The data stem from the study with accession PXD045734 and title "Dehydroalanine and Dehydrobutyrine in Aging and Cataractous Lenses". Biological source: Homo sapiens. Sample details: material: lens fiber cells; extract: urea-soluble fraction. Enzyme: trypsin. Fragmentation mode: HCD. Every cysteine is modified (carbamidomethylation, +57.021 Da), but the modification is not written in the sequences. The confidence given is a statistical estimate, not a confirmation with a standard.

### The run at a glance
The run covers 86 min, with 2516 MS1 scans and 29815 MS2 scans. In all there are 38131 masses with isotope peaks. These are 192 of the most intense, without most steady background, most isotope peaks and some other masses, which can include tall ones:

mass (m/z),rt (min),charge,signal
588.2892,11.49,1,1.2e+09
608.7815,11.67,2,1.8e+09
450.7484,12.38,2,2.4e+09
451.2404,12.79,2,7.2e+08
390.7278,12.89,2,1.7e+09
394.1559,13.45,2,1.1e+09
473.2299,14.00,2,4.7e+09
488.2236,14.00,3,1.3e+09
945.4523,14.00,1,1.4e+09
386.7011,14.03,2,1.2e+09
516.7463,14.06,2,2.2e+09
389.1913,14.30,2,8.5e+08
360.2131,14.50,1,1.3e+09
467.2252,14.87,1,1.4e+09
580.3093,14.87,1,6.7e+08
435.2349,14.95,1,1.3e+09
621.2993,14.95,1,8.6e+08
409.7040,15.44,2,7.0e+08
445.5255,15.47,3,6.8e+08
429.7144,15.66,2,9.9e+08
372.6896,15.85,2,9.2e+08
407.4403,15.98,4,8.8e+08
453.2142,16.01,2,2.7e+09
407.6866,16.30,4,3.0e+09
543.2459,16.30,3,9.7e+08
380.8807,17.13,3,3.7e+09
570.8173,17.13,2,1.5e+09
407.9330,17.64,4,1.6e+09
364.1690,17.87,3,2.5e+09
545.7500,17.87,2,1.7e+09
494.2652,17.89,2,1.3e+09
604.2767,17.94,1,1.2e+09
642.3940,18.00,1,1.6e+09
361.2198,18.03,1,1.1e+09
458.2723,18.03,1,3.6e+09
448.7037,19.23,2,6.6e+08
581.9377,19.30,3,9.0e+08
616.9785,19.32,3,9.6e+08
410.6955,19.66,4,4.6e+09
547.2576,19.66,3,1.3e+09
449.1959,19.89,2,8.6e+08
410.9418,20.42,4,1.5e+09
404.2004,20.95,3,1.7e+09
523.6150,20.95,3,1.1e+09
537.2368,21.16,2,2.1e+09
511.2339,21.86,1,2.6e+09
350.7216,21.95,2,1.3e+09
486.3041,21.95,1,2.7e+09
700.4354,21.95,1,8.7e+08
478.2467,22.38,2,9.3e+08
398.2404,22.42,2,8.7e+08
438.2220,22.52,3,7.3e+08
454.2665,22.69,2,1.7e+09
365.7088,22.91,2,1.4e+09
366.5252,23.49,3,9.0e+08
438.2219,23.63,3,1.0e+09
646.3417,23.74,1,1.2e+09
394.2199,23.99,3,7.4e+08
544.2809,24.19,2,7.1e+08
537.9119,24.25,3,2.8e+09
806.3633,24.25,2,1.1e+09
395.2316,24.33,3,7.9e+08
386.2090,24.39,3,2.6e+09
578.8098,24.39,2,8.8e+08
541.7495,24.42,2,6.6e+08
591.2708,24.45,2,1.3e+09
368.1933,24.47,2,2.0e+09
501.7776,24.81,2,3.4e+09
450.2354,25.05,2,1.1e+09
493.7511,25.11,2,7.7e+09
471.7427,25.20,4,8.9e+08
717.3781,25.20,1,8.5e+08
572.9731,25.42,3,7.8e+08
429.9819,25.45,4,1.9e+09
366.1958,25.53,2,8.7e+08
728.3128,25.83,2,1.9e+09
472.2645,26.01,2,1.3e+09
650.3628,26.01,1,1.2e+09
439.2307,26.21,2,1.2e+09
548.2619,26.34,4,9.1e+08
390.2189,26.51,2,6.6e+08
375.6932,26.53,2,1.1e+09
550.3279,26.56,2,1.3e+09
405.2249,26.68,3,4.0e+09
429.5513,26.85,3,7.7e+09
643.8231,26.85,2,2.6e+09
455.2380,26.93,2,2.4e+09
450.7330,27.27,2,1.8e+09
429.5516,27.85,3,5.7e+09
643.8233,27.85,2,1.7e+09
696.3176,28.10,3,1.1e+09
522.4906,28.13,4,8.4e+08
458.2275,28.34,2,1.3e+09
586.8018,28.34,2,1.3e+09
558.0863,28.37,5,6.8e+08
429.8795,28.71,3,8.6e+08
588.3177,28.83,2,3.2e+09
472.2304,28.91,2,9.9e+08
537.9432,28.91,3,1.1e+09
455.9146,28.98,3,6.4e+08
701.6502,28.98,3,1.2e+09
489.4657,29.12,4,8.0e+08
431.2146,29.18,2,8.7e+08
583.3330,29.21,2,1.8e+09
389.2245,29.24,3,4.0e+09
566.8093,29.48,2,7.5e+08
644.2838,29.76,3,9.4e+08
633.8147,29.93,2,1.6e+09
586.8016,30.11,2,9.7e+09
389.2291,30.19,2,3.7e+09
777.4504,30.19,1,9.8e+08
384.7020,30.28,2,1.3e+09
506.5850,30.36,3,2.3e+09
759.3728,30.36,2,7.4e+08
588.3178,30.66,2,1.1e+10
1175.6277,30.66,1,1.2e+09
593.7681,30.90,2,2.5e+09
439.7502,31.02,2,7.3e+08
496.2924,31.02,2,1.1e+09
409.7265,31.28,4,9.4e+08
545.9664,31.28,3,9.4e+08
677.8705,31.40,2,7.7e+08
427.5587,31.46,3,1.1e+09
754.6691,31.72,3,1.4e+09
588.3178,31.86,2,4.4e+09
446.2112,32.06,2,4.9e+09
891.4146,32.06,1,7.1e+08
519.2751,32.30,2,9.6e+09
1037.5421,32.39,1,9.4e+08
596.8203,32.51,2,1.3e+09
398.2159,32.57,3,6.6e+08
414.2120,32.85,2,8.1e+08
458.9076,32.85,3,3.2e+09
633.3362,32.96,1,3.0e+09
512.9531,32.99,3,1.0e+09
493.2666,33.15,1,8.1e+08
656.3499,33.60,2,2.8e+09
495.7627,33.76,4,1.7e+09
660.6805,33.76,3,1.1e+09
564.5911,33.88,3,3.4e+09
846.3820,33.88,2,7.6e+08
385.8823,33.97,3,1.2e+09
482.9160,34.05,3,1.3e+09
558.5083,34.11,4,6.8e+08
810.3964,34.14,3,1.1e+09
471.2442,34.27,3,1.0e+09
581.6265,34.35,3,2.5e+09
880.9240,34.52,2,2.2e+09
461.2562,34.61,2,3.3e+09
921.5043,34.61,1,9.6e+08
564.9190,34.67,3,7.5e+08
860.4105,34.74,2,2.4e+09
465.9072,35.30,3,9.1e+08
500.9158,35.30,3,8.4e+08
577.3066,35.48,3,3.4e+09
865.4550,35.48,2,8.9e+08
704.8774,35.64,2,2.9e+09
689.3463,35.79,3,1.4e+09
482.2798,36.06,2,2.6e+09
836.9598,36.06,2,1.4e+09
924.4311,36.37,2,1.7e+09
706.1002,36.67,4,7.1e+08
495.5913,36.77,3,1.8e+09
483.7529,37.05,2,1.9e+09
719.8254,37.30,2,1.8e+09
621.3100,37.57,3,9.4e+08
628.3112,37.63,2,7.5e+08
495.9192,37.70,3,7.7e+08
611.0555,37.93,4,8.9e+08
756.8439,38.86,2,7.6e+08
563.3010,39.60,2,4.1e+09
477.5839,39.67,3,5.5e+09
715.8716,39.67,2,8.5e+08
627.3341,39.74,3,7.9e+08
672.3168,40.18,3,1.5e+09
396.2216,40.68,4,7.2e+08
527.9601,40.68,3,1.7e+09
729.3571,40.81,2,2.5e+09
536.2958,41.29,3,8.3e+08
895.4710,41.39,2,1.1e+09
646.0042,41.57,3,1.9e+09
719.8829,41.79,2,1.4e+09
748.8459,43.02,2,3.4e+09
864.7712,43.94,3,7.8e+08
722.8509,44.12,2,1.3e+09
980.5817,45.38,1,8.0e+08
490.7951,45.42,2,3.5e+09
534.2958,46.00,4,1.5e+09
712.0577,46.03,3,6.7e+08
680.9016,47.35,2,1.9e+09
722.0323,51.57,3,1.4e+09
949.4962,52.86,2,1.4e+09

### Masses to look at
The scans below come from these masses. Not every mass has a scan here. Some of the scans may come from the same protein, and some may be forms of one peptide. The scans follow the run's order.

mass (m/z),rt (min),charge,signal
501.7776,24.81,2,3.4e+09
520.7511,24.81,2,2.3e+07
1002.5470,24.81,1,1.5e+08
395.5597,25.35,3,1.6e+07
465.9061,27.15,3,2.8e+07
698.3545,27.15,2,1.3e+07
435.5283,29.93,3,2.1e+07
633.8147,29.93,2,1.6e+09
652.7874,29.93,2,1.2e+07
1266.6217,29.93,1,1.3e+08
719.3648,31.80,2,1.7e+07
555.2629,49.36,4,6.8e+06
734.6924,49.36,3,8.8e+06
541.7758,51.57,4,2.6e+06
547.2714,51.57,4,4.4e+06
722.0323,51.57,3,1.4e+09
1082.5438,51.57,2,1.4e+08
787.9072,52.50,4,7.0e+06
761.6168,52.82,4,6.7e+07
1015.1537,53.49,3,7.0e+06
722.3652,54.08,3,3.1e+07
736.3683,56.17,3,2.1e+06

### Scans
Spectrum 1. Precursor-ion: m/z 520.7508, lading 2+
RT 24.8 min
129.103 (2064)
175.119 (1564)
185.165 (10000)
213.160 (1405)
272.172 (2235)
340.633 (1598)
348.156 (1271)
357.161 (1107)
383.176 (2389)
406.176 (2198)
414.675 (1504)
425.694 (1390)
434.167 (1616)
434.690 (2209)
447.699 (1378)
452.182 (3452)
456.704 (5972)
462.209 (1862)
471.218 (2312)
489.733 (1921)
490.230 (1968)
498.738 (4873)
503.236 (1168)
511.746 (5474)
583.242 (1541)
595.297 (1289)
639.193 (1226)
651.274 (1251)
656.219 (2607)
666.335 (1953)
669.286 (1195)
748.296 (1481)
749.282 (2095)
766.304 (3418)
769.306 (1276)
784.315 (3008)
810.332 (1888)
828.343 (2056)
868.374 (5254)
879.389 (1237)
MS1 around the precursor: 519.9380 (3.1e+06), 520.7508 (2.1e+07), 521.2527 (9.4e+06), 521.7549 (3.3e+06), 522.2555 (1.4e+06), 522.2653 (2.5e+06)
Identified fragments: 129.103 y1-H2O; 185.165 a2; 213.160 b2; 348.156 y6-H2O^2; 357.161 y6^2; 414.675 y7^2; 462.209 y8-H2O^2; 471.218 y8^2; 511.746 precursor-H2O^2; 810.332 y7-H2O; 828.343 y7
Potential peptides:
#1 VIDEANLTK and a calcium ion in place of two protons (+37.947 Da), position not fixed by the fragments [less likely, 35%]

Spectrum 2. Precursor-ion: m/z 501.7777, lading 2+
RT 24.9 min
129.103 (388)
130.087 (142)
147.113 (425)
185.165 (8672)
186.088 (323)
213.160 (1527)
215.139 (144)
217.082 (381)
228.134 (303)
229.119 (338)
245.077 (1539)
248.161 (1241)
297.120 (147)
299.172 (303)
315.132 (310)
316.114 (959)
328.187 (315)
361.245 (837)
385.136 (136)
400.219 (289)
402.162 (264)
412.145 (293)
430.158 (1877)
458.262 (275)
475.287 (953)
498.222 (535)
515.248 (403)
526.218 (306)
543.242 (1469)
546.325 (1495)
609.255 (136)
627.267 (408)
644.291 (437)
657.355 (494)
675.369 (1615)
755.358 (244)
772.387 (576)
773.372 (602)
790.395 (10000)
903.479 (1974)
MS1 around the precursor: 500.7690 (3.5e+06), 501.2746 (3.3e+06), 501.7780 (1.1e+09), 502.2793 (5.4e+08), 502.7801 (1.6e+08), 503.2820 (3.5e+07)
Identified fragments: 129.103 y1-H2O; 130.087 y1-NH3; 147.113 y1; 185.165 a2; 186.088 AN internal; 213.160 b2; 215.139 LT internal; 217.082 DE-CO internal; 228.134 NL internal; 229.119 ID internal; 245.077 DE internal; 248.161 y2; 297.120 EAN-H2O internal; 299.172 ANL internal; 315.132 EAN internal; 316.114 DEA internal; 328.187 b3; 361.245 y3; 400.219 ANLT internal; 430.158 DEAN internal; 458.262 y4-NH3; 475.287 y4; 546.325 y5; 657.355 y6-H2O; 675.369 y6; 772.387 y7-H2O; 773.372 y7-NH3; 790.395 y7; 903.479 y8
Potential peptides:
#1 VIDEANLTK [almost certain, 99%]

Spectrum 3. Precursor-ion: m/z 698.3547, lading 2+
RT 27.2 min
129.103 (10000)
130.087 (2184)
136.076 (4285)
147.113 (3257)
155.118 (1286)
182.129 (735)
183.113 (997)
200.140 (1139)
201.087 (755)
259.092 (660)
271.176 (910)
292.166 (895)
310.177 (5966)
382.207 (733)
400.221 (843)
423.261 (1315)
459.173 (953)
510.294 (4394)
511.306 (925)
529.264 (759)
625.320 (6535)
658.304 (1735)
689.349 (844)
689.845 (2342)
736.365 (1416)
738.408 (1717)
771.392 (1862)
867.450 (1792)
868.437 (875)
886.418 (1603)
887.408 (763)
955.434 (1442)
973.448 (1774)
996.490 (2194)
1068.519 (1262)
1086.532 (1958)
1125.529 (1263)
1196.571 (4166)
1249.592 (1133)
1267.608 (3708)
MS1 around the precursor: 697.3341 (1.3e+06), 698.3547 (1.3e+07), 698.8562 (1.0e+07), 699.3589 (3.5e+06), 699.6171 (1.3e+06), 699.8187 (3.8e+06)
Identified fragments: 129.103 y1-H2O; 130.087 y1-NH3; 136.076 Imm-Y; 147.113 y1; 182.129 b2-H2O; 183.113 b2-NH3; 200.140 b2; 201.087 AE internal; 259.092 EE internal; 271.176 b3; 292.166 y2-H2O; 310.177 y2; 382.207 b4-H2O; 400.221 b4; 423.261 y3; 459.173 AEEE internal; 510.294 y4; 529.264 b5; 625.320 y5; 658.304 b6; 689.349 precursor-H2O^2; 689.845 precursor-NH3^2; 738.408 y6; 771.392 b7; 867.450 y7; 886.418 b8; 955.434 b9-H2O; 973.448 b9; 996.490 y8; 1068.519 b10-H2O; 1086.532 b10; 1125.529 y9; 1196.571 y10; 1249.592 b11; 1267.608 y11
Potential peptides:
#1 KAAEEEIN[Deamidated]SLYK [almost certain, 99%]

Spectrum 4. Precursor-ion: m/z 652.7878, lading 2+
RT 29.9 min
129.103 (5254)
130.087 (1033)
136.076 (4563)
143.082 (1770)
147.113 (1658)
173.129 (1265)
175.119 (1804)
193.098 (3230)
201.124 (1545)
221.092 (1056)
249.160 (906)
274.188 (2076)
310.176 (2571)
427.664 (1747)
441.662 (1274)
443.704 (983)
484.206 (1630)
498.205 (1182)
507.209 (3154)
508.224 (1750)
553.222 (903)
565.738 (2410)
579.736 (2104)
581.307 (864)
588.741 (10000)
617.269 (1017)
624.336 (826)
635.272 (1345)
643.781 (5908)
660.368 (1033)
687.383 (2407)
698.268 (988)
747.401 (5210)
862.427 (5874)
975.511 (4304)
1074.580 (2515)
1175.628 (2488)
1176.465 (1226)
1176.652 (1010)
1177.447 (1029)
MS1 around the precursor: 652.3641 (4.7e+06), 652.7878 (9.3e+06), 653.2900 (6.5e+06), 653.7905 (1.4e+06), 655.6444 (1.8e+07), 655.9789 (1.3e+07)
Identified fragments: 129.103 y1-H2O; 130.087 y1-NH3; 136.076 Imm-Y; 143.082 b2; 147.113 y1; 310.176 y2; 443.704 y7-H2O^2; 508.224 y8-H2O^2; 617.269 y10^2; 624.336 y5; 643.781 precursor-H2O^2
Potential peptides:
#1 AAEEEINSLYK with a calcium ion in place of two protons (+37.947 Da) (unlocalised) [highly likely, 90%]

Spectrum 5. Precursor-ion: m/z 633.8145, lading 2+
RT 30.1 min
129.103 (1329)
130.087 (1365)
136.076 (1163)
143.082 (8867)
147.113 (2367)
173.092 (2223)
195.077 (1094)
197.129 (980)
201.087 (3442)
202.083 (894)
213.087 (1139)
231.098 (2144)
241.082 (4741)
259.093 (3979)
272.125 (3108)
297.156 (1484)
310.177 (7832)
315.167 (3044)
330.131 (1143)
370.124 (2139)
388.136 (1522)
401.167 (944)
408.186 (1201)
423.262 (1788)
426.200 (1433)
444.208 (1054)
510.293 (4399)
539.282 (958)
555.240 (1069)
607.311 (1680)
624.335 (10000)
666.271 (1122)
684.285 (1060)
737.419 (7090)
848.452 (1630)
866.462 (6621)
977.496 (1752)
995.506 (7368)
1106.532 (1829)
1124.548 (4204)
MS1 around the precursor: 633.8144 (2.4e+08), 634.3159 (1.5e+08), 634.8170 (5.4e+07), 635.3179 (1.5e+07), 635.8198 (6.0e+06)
Relative to scan 4, the neutral mass is about 37.95 Da lighter. Recurring here: scan 4's b2, y1, y2 and y5.
Identified fragments: 129.103 y1-H2O; 130.087 y1-NH3; 136.076 Imm-Y; 143.082 b2; 147.113 y1; 173.092 AE-CO internal; 201.087 AE internal; 202.083 NS internal; 231.098 EE-CO internal; 241.082 EE-H2O internal; 259.093 EE internal; 272.125 b3; 297.156 INS-H2O internal; 310.177 y2; 315.167 INS internal; 330.131 AEE internal; 370.124 EEE-H2O internal; 388.136 EEE internal; 401.167 b4; 423.262 y3; 444.208 EINS internal; 510.293 y4; 607.311 y5-NH3; 624.335 y5; 737.419 y6; 848.452 y7-H2O; 866.462 y7; 977.496 y8-H2O; 995.506 y8; 1106.532 y9-H2O; 1124.548 y9
Potential peptides:
#1 AAEEEINSLYK [almost certain, 99%]

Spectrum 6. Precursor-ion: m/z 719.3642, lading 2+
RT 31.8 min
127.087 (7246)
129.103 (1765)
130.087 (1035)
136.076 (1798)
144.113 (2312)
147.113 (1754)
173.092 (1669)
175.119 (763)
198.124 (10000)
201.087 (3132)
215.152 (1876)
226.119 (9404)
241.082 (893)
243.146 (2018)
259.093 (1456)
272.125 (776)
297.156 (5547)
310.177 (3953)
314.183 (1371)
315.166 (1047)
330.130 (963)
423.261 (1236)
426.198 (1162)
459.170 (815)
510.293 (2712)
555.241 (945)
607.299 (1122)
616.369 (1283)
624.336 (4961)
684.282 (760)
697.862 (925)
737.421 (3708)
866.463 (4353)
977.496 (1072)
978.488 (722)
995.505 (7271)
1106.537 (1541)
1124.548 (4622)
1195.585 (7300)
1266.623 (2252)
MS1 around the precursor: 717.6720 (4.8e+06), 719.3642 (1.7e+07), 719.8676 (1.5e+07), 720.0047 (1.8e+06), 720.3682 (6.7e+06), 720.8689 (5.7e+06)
Against scan 3, this peptide measures about 42.02 Da heavier. The peaks in common include that scan's y1, y2, y3 and y4.
Identified fragments: 129.103 y1-H2O; 130.087 y1-NH3; 136.076 Imm-Y; 144.113 a1; 147.113 y1; 173.092 AE-CO internal; 201.087 AE internal; 215.152 a2; 226.119 b2-NH3; 241.082 EE-H2O internal; 243.146 b2; 259.093 EE internal; 272.125 AAE internal; 297.156 b3-NH3; 310.177 y2; 314.183 b3; 315.166 INS internal; 330.130 AEE internal; 423.261 y3; 426.198 b4-NH3; 459.170 AEEE internal; 510.293 y4; 555.241 b5-NH3; 624.336 y5; 684.282 b6-NH3; 737.421 y6; 866.463 y7; 977.496 y8-H2O; 978.488 y8-NH3; 995.505 y8; 1106.537 y9-H2O; 1124.548 y9; 1195.585 y10; 1266.623 y11
Potential peptides:
#1 K[Carbamyl]AAEEEINSLYK [more likely than not, 80%]
#2 [Carbamyl]-KAAEEEINSLYK [less likely, 10%]

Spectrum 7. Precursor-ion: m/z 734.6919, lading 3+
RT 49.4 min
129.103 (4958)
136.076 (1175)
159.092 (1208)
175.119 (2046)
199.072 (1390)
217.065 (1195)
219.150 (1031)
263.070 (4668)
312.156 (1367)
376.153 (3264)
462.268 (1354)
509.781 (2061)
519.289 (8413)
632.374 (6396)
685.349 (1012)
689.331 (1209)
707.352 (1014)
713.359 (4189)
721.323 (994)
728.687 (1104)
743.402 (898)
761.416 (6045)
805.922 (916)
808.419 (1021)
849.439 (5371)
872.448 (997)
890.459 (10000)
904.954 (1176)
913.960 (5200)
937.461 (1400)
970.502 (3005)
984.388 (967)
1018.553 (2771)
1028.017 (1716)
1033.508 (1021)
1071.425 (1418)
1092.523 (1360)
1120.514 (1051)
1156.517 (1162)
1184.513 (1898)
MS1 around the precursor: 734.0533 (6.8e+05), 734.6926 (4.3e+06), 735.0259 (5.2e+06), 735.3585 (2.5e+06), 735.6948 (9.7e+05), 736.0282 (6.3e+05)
Identified fragments: 175.119 y1; 199.072 b2-CH4SO; 263.070 b2; 312.156 b3-CH4SO; 376.153 b3; 462.268 y4; 509.781 y9^2; 519.289 y5; 632.374 y6; 685.349 y12^2; 713.359 precursor-CH4SO^3; 721.323 b12^2; 728.687 precursor-H2O^3; 743.402 y7-H2O; 761.416 y7; 805.922 y14^2; 849.439 y15^2; 872.448 y8-H2O; 890.459 y8; 904.954 y16-H2O^2; 913.960 y16^2; 970.502 y17^2; 984.388 b8; 1018.553 y9; 1028.017 y18^2; 1071.425 b9; 1120.514 b10-CH4SO; 1156.517 a10; 1184.513 b10
Potential peptides:
#1 M[Oxidation]DLESQIESLKEELGSLSR and a sodium ion in place of a proton (+21.982 Da), position not fixed by the fragments [highly likely, 90%]

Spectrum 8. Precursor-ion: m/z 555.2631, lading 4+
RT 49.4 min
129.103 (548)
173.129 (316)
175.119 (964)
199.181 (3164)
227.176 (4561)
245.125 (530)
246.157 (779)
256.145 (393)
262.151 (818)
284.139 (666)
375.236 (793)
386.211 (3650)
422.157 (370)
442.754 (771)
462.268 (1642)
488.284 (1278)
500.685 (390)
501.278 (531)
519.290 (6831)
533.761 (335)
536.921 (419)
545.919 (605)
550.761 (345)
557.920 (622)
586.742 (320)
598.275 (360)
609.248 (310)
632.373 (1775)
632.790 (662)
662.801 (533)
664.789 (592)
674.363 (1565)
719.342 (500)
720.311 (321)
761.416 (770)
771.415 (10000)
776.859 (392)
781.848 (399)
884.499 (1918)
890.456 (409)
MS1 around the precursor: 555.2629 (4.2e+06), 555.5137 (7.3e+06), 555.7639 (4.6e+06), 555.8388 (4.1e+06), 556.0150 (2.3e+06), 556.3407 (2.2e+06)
Relative to scan 7, this peptide measures about 15.97 Da heavier. Shared peaks include scan 7's y1, y4, y5, y6, y7 and y8.
Identified fragments: 175.119 y1; 245.125 y2-NH3; 262.151 y2; 375.236 y3; 462.268 y4; 501.278 y5-H2O; 519.290 y5; 550.761 precursor-H2O^4; 632.373 y6; 664.789 b11^2; 674.363 y12^2; 720.311 b12-H2O^2; 761.416 y7; 890.456 y8
Potential peptides:
#1 M[Oxidation]DLESQIESLKEELGSLSR, carrying a potassium ion in place of a proton (+37.956 Da) at an undetermined site [highly likely, 90%]

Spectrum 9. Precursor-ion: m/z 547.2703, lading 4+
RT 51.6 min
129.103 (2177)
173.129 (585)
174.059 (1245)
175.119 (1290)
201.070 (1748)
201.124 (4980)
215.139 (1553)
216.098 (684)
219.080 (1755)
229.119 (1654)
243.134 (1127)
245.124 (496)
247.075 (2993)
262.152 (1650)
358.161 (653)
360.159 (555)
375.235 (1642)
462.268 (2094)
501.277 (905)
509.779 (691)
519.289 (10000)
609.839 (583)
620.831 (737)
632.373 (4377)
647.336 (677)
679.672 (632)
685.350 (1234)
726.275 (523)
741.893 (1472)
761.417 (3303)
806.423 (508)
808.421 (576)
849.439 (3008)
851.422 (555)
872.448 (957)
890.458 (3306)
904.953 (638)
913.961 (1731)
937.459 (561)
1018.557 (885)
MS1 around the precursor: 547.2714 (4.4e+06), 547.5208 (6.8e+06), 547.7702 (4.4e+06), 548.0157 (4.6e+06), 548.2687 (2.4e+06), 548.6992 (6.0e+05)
Compared with scan 7, this peptide measures about 16.00 Da lighter. The peaks in common include scan 7's y6, y7, y8, y9, y9^2, y12^2, y15^2 and y16^2. Moved by the same mass: scan 7's b2 to 247.075, b3 to 360.159.
Identified fragments: 173.129 SL-CO internal; 175.119 y1; 201.124 SL internal; 215.139 LE-CO internal; 216.098 SQ internal; 219.080 a2; 229.119 DL internal; 243.134 LE internal; 245.124 y2-NH3; 247.075 b2; 262.152 y2; 358.161 DLE internal; 360.159 b3; 375.235 y3; 462.268 y4; 501.277 y5-H2O; 509.779 y9^2; 519.289 y5; 609.839 y11^2; 632.373 y6; 647.336 y17^3; 685.350 y12^2; 741.893 y13^2; 761.417 y7; 849.439 y15^2; 872.448 y8-H2O; 890.458 y8; 904.953 y16-H2O^2; 913.961 y16^2; 1018.557 y9
Potential peptides:
#1 MDLESQIESLKEELGSLSR with a sodium ion in place of a proton (+21.982 Da) (unlocalised) [highly likely, 90%]

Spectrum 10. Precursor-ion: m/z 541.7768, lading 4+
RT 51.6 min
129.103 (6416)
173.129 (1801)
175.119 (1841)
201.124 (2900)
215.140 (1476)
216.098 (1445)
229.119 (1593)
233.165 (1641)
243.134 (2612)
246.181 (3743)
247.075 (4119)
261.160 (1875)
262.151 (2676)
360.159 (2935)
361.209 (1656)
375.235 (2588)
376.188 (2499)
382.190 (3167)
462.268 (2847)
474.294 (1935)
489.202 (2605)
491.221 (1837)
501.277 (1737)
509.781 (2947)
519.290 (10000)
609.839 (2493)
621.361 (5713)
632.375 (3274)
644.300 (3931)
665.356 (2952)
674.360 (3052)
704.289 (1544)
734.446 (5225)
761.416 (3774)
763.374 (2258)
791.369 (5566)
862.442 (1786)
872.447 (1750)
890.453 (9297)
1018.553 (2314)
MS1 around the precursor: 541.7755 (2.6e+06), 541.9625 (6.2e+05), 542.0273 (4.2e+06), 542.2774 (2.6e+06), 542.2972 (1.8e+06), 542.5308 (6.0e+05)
Against scan 9, the neutral mass is about 21.97 Da lighter. The peaks in common include scan 9's y4, y5, y6, y7, y8, y9, y9^2 and y11^2. Moved by the same mass, divided by the ion's charge: that scan's y12^2 to 674.360.
Identified fragments: 173.129 SL-CO internal; 175.119 y1; 201.124 SL internal; 215.140 LE-CO internal; 216.098 SQ internal; 229.119 DL internal; 243.134 LE internal; 247.075 b2; 262.151 y2; 360.159 b3; 375.235 y3; 462.268 y4; 489.202 b4; 501.277 y5-H2O; 509.781 y9^2; 519.290 y5; 609.839 y11^2; 632.375 y6; 665.356 y12-H2O^2; 674.360 y12^2; 704.289 b6; 761.416 y7; 872.447 y8-H2O; 890.453 y8; 1018.553 y9
Potential peptides:
#1 MDLESQIESLKEELGSLSR [almost certain, 99%]

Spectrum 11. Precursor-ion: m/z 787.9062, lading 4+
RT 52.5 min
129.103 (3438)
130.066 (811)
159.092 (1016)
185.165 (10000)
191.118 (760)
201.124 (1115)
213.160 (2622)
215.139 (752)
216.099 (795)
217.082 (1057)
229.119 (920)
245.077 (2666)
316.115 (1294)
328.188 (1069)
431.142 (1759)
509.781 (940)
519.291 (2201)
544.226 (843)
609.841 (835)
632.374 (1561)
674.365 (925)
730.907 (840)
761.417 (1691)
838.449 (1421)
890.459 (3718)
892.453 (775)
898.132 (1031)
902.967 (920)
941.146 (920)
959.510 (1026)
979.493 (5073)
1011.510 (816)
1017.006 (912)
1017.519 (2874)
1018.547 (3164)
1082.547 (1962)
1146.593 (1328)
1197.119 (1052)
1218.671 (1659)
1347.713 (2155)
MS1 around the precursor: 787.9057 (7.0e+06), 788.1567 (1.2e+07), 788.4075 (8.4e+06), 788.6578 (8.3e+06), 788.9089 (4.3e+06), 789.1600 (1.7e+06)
Compared with scan 10, this peptide measures about 984.52 Da heavier. The peaks in common include scan 10's y5, y6, y7, y8, y9, y9^2, y11^2 and y12^2.
Identified fragments: 185.165 a2; 201.124 SL internal; 213.160 b2; 215.139 LT internal; 216.099 SQ internal; 217.082 ES internal; 229.119 ID internal; 245.077 DE internal; 316.115 DEA internal; 328.188 b3; 431.142 DEAN[Deamidated] internal; 509.781 y9^2; 519.291 y5; 609.841 y11^2; 632.374 y6; 674.365 y12^2; 730.907 y13^2; 761.417 y7; 838.449 y15^2; 890.459 y8; 892.453 b16-H2O^2; 898.132 y24^3; 902.967 y16^2; 941.146 y25^3; 959.510 y17^2; 979.493 y26^3; 1018.547 y9; 1082.547 y19^2; 1146.593 y20^2; 1197.119 y21^2; 1218.671 y11; 1347.713 y12
Potential peptides:
#1 VIDEAN[Deamidated]LTKMDLESQIESLKEELGSLSR [more likely than not, 65%]
#2 VIDEANLTKMDLESQIESLKEELGSLSR at M+1 [less likely, 30%]

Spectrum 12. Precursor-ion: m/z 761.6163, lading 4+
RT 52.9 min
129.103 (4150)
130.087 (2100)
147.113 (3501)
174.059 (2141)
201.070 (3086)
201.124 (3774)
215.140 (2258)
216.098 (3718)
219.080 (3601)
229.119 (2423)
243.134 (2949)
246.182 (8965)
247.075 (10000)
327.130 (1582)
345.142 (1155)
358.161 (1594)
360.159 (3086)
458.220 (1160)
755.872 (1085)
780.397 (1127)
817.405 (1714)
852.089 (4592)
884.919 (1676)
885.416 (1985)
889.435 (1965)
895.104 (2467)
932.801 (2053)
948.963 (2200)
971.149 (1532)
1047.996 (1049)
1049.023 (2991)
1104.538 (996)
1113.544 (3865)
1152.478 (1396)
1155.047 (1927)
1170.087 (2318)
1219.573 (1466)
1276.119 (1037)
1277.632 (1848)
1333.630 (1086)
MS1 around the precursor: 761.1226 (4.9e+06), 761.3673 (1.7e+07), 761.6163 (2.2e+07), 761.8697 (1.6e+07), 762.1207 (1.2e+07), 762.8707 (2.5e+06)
Identified fragments: 129.103 y1-H2O; 130.087 y1-NH3; 147.113 y1; 201.124 SL internal; 215.140 LE-CO internal; 216.098 SQ internal; 219.080 a2; 229.119 DL internal; 243.134 LE internal; 246.182 y2; 247.075 b2; 327.130 ESQ-H2O internal; 345.142 ESQ internal; 358.161 DLE internal; 360.159 b3; 755.872 y13^2; 780.397 y20^3; 852.089 y22^3; 884.919 y15^2; 885.416 y15^2 M+1; 895.104 y23^3; 932.801 y24^3; 948.963 y16^2; 971.149 y25^3; 1049.023 y18^2; 1104.538 y19-H2O^2; 1113.544 y19^2; 1170.087 y20^2; 1277.632 y22^2; 1333.630 y23-NH3^2
Potential peptides:
#1 MDLESQIESLKEELGSLSRN[Deamidated]YEEDVK at M+1 [highly likely, 90%]

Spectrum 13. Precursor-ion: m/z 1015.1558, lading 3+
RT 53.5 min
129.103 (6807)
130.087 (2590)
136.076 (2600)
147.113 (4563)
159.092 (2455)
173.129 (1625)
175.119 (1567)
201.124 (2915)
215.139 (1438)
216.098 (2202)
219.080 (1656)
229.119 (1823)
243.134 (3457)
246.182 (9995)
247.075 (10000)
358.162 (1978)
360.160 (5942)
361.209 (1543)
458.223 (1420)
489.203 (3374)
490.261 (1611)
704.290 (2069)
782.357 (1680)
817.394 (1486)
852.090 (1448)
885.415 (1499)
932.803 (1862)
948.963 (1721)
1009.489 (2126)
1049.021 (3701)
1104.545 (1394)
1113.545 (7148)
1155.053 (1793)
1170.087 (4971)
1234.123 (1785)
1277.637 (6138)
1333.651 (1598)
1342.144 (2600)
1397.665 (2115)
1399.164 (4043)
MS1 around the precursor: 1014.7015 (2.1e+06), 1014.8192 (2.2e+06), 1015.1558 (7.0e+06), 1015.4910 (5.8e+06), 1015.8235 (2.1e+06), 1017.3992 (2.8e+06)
Identified fragments: 129.103 y1-H2O; 130.087 y1-NH3; 136.076 Imm-Y; 147.113 y1; 173.129 SL-CO internal; 201.124 SL internal; 215.139 LE-CO internal; 216.098 SQ internal; 219.080 a2; 229.119 DL internal; 243.134 LE internal; 246.182 y2; 247.075 b2; 358.162 DLE internal; 360.160 b3; 361.209 y3; 458.223 LESQ internal; 489.203 b4; 704.290 b6; 782.357 y6; 932.803 y24^3; 948.963 y16^2; 1049.021 y18^2; 1104.545 y19-H2O^2; 1113.545 y19^2; 1170.087 y20^2; 1234.123 y21^2; 1277.637 y22^2; 1333.651 y23-NH3^2; 1342.144 y23^2; 1397.665 y12
Potential peptides:
#1 MDLESQIESLKEELGSLSRN[Deamidated]YEEDVK at M+1 [highly likely, 90%]

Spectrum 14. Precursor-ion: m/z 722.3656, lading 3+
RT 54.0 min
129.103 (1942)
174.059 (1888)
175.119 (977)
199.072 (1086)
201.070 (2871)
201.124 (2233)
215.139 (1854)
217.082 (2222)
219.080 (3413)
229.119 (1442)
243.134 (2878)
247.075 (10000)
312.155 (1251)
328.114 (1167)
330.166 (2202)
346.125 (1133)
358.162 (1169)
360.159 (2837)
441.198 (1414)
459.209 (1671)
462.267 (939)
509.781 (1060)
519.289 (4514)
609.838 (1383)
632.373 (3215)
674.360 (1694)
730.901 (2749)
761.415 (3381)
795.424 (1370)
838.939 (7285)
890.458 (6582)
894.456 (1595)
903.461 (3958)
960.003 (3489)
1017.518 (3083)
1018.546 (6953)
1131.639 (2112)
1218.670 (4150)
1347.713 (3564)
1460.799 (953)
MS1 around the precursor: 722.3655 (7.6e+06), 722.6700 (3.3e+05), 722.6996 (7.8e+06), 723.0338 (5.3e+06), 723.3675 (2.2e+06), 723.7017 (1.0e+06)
Against scan 10, this peptide measures about 1.00 Da heavier. The peaks in common include scan 10's y5, y6, y7, y8, y9, y9^2, y11^2 and y12^2.
Identified fragments: 175.119 y1; 199.072 ES-H2O internal; 201.124 SL internal; 215.139 LE-CO internal; 217.082 ES internal; 219.080 a2; 229.119 DL internal; 243.134 LE internal; 247.075 b2; 312.155 LES-H2O internal; 328.114 ESQ[Deamidated]-H2O internal; 330.166 LES internal; 346.125 ESQ[Deamidated] internal; 358.162 DLE internal; 360.159 b3; 459.209 LESQ[Deamidated] internal; 462.267 y4; 509.781 y9^2; 519.289 y5; 609.838 y11^2; 632.373 y6; 674.360 y12^2; 730.901 y13^2; 761.415 y7; 795.424 y14^2; 838.939 y15^2; 890.458 y8; 894.456 y16-H2O^2; 903.461 y16^2; 960.003 y17^2; 1017.518 y18^2; 1018.546 y9; 1131.639 y10; 1218.670 y11; 1347.713 y12; 1460.799 y13
Potential peptides:
#1 MDLESQ[Deamidated]IESLKEELGSLSR [highly likely, 90%]

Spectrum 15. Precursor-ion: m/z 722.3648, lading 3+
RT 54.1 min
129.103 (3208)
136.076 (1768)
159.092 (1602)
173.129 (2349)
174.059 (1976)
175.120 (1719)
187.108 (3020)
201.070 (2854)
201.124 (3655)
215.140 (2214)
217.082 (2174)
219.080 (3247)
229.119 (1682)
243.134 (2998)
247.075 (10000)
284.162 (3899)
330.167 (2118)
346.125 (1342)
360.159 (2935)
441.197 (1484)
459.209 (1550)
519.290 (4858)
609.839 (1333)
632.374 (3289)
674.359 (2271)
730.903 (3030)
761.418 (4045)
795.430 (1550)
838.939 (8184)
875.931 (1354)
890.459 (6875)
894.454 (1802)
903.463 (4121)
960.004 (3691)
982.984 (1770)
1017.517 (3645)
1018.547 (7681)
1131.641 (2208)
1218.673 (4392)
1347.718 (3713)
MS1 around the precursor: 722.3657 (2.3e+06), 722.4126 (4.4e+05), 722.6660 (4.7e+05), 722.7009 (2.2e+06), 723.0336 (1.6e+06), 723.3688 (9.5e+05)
The same precursor as scan 14 and at about the same time. The peaks in common include scan 14's y12, y12^2, y13^2, y14^2, y15^2, y16^2, y17^2 and y18^2.
Identified fragments: 173.129 SL-CO internal; 175.120 y1; 201.124 SL internal; 215.140 LE-CO internal; 217.082 ES internal; 219.080 a2; 229.119 DL internal; 243.134 LE internal; 247.075 b2; 330.167 LES internal; 346.125 ESQ[Deamidated] internal; 360.159 b3; 459.209 LESQ[Deamidated] internal; 519.290 y5; 609.839 y11^2; 632.374 y6; 674.359 y12^2; 730.903 y13^2; 761.418 y7; 795.430 y14^2; 838.939 y15^2; 890.459 y8; 894.454 y16-H2O^2; 903.463 y16^2; 960.004 y17^2; 1017.517 y18^2; 1018.547 y9; 1131.641 y10; 1218.673 y11; 1347.718 y12
Potential peptides:
#1 MDLESQ[Deamidated]IESLKEELGSLSR [highly likely, 90%]

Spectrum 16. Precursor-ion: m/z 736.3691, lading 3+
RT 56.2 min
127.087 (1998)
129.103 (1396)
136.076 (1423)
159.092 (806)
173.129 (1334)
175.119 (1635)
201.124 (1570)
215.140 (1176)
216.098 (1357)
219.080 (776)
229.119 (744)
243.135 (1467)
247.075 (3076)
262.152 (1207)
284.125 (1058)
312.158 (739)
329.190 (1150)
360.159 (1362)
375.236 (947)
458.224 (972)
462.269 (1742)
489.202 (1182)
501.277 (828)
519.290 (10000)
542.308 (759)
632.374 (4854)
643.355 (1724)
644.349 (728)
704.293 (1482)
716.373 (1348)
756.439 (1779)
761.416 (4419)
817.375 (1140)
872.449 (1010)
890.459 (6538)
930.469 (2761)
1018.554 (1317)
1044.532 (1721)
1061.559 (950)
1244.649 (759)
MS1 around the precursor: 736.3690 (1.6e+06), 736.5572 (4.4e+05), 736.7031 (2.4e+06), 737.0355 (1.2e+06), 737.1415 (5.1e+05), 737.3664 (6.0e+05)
Against scan 10, this peptide measures about 43.01 Da heavier. Recurring here: that scan's y1, y2, y3, y4, y5, y6, y7 and y8. Shifted by that mass: scan 10's y9 to 1061.559.
Identified fragments: 173.129 SL-CO internal; 175.119 y1; 201.124 SL internal; 215.140 LE-CO internal; 216.098 SQ internal; 219.080 a2; 229.119 DL internal; 243.135 LE internal; 247.075 b2; 262.152 y2; 360.159 b3; 375.236 y3; 458.224 LESQ internal; 462.269 y4; 489.202 b4; 501.277 y5-H2O; 519.290 y5; 632.374 y6; 704.293 b6; 761.416 y7; 817.375 b7; 872.449 y8-H2O; 890.459 y8; 1044.532 y9-NH3; 1061.559 y9; 1244.649 y11-NH3
Potential peptides:
#1 MDLESQIESLK[Carbamyl]EELGSLSR [highly likely, 90%]

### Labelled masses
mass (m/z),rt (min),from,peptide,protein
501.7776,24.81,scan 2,VIDEANLTK,BFSP2
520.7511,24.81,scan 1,"VIDEANLTK, carrying a calcium ion in place of two protons (+37.947 Da) at an undetermined site (only a guess)","BFSP2, if the peptide is right"
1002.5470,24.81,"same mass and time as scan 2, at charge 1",VIDEANLTK,BFSP2
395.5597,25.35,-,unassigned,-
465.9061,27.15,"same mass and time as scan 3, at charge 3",KAAEEEIN[Deamidated]SLYK,BFSP2
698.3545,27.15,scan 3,KAAEEEIN[Deamidated]SLYK,BFSP2
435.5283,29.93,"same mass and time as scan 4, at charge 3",AAEEEINSLYK with a calcium ion in place of two protons (+37.947 Da); the site is not settled,BFSP2
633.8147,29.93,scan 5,AAEEEINSLYK,BFSP2
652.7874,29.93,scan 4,"AAEEEINSLYK and a calcium ion in place of two protons (+37.947 Da), position not fixed by the fragments",BFSP2
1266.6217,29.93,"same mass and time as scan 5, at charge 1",AAEEEINSLYK,BFSP2
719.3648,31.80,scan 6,K[Carbamyl]AAEEEINSLYK (site uncertain),BFSP2
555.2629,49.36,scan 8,M[Oxidation]DLESQIESLKEELGSLSR with a potassium ion in place of a proton (+37.956 Da); the site is not settled,BFSP2
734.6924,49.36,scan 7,M[Oxidation]DLESQIESLKEELGSLSR + a sodium ion in place of a proton (+21.982 Da) (site open),BFSP2
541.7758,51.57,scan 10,MDLESQIESLKEELGSLSR,BFSP2
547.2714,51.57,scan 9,"MDLESQIESLKEELGSLSR plus a sodium ion in place of a proton (+21.982 Da), site not determined",BFSP2
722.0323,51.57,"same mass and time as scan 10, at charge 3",MDLESQIESLKEELGSLSR,BFSP2
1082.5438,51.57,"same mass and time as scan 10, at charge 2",MDLESQIESLKEELGSLSR,BFSP2
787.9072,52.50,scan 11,VIDEAN[Deamidated]LTKMDLESQIESLKEELGSLSR (uncertain),BFSP2
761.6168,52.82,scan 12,MDLESQIESLKEELGSLSRN[Deamidated]YEEDVK at M+1,BFSP2
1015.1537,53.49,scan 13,MDLESQIESLKEELGSLSRN[Deamidated]YEEDVK at M+1,BFSP2
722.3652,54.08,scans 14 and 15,MDLESQ[Deamidated]IESLKEELGSLSR,BFSP2
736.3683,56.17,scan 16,MDLESQIESLK[Carbamyl]EELGSLSR,BFSP2

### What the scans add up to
- Scans 2, 3, 4, 5, 6, 7, 8, 9, 10, 11, 12, 13, 14, 15 and 16: 6 peptides of Phakinin (BFSP2, Q13515). These scans cover residues 200-246 of its 415 residues. Scan 1 may belong here too.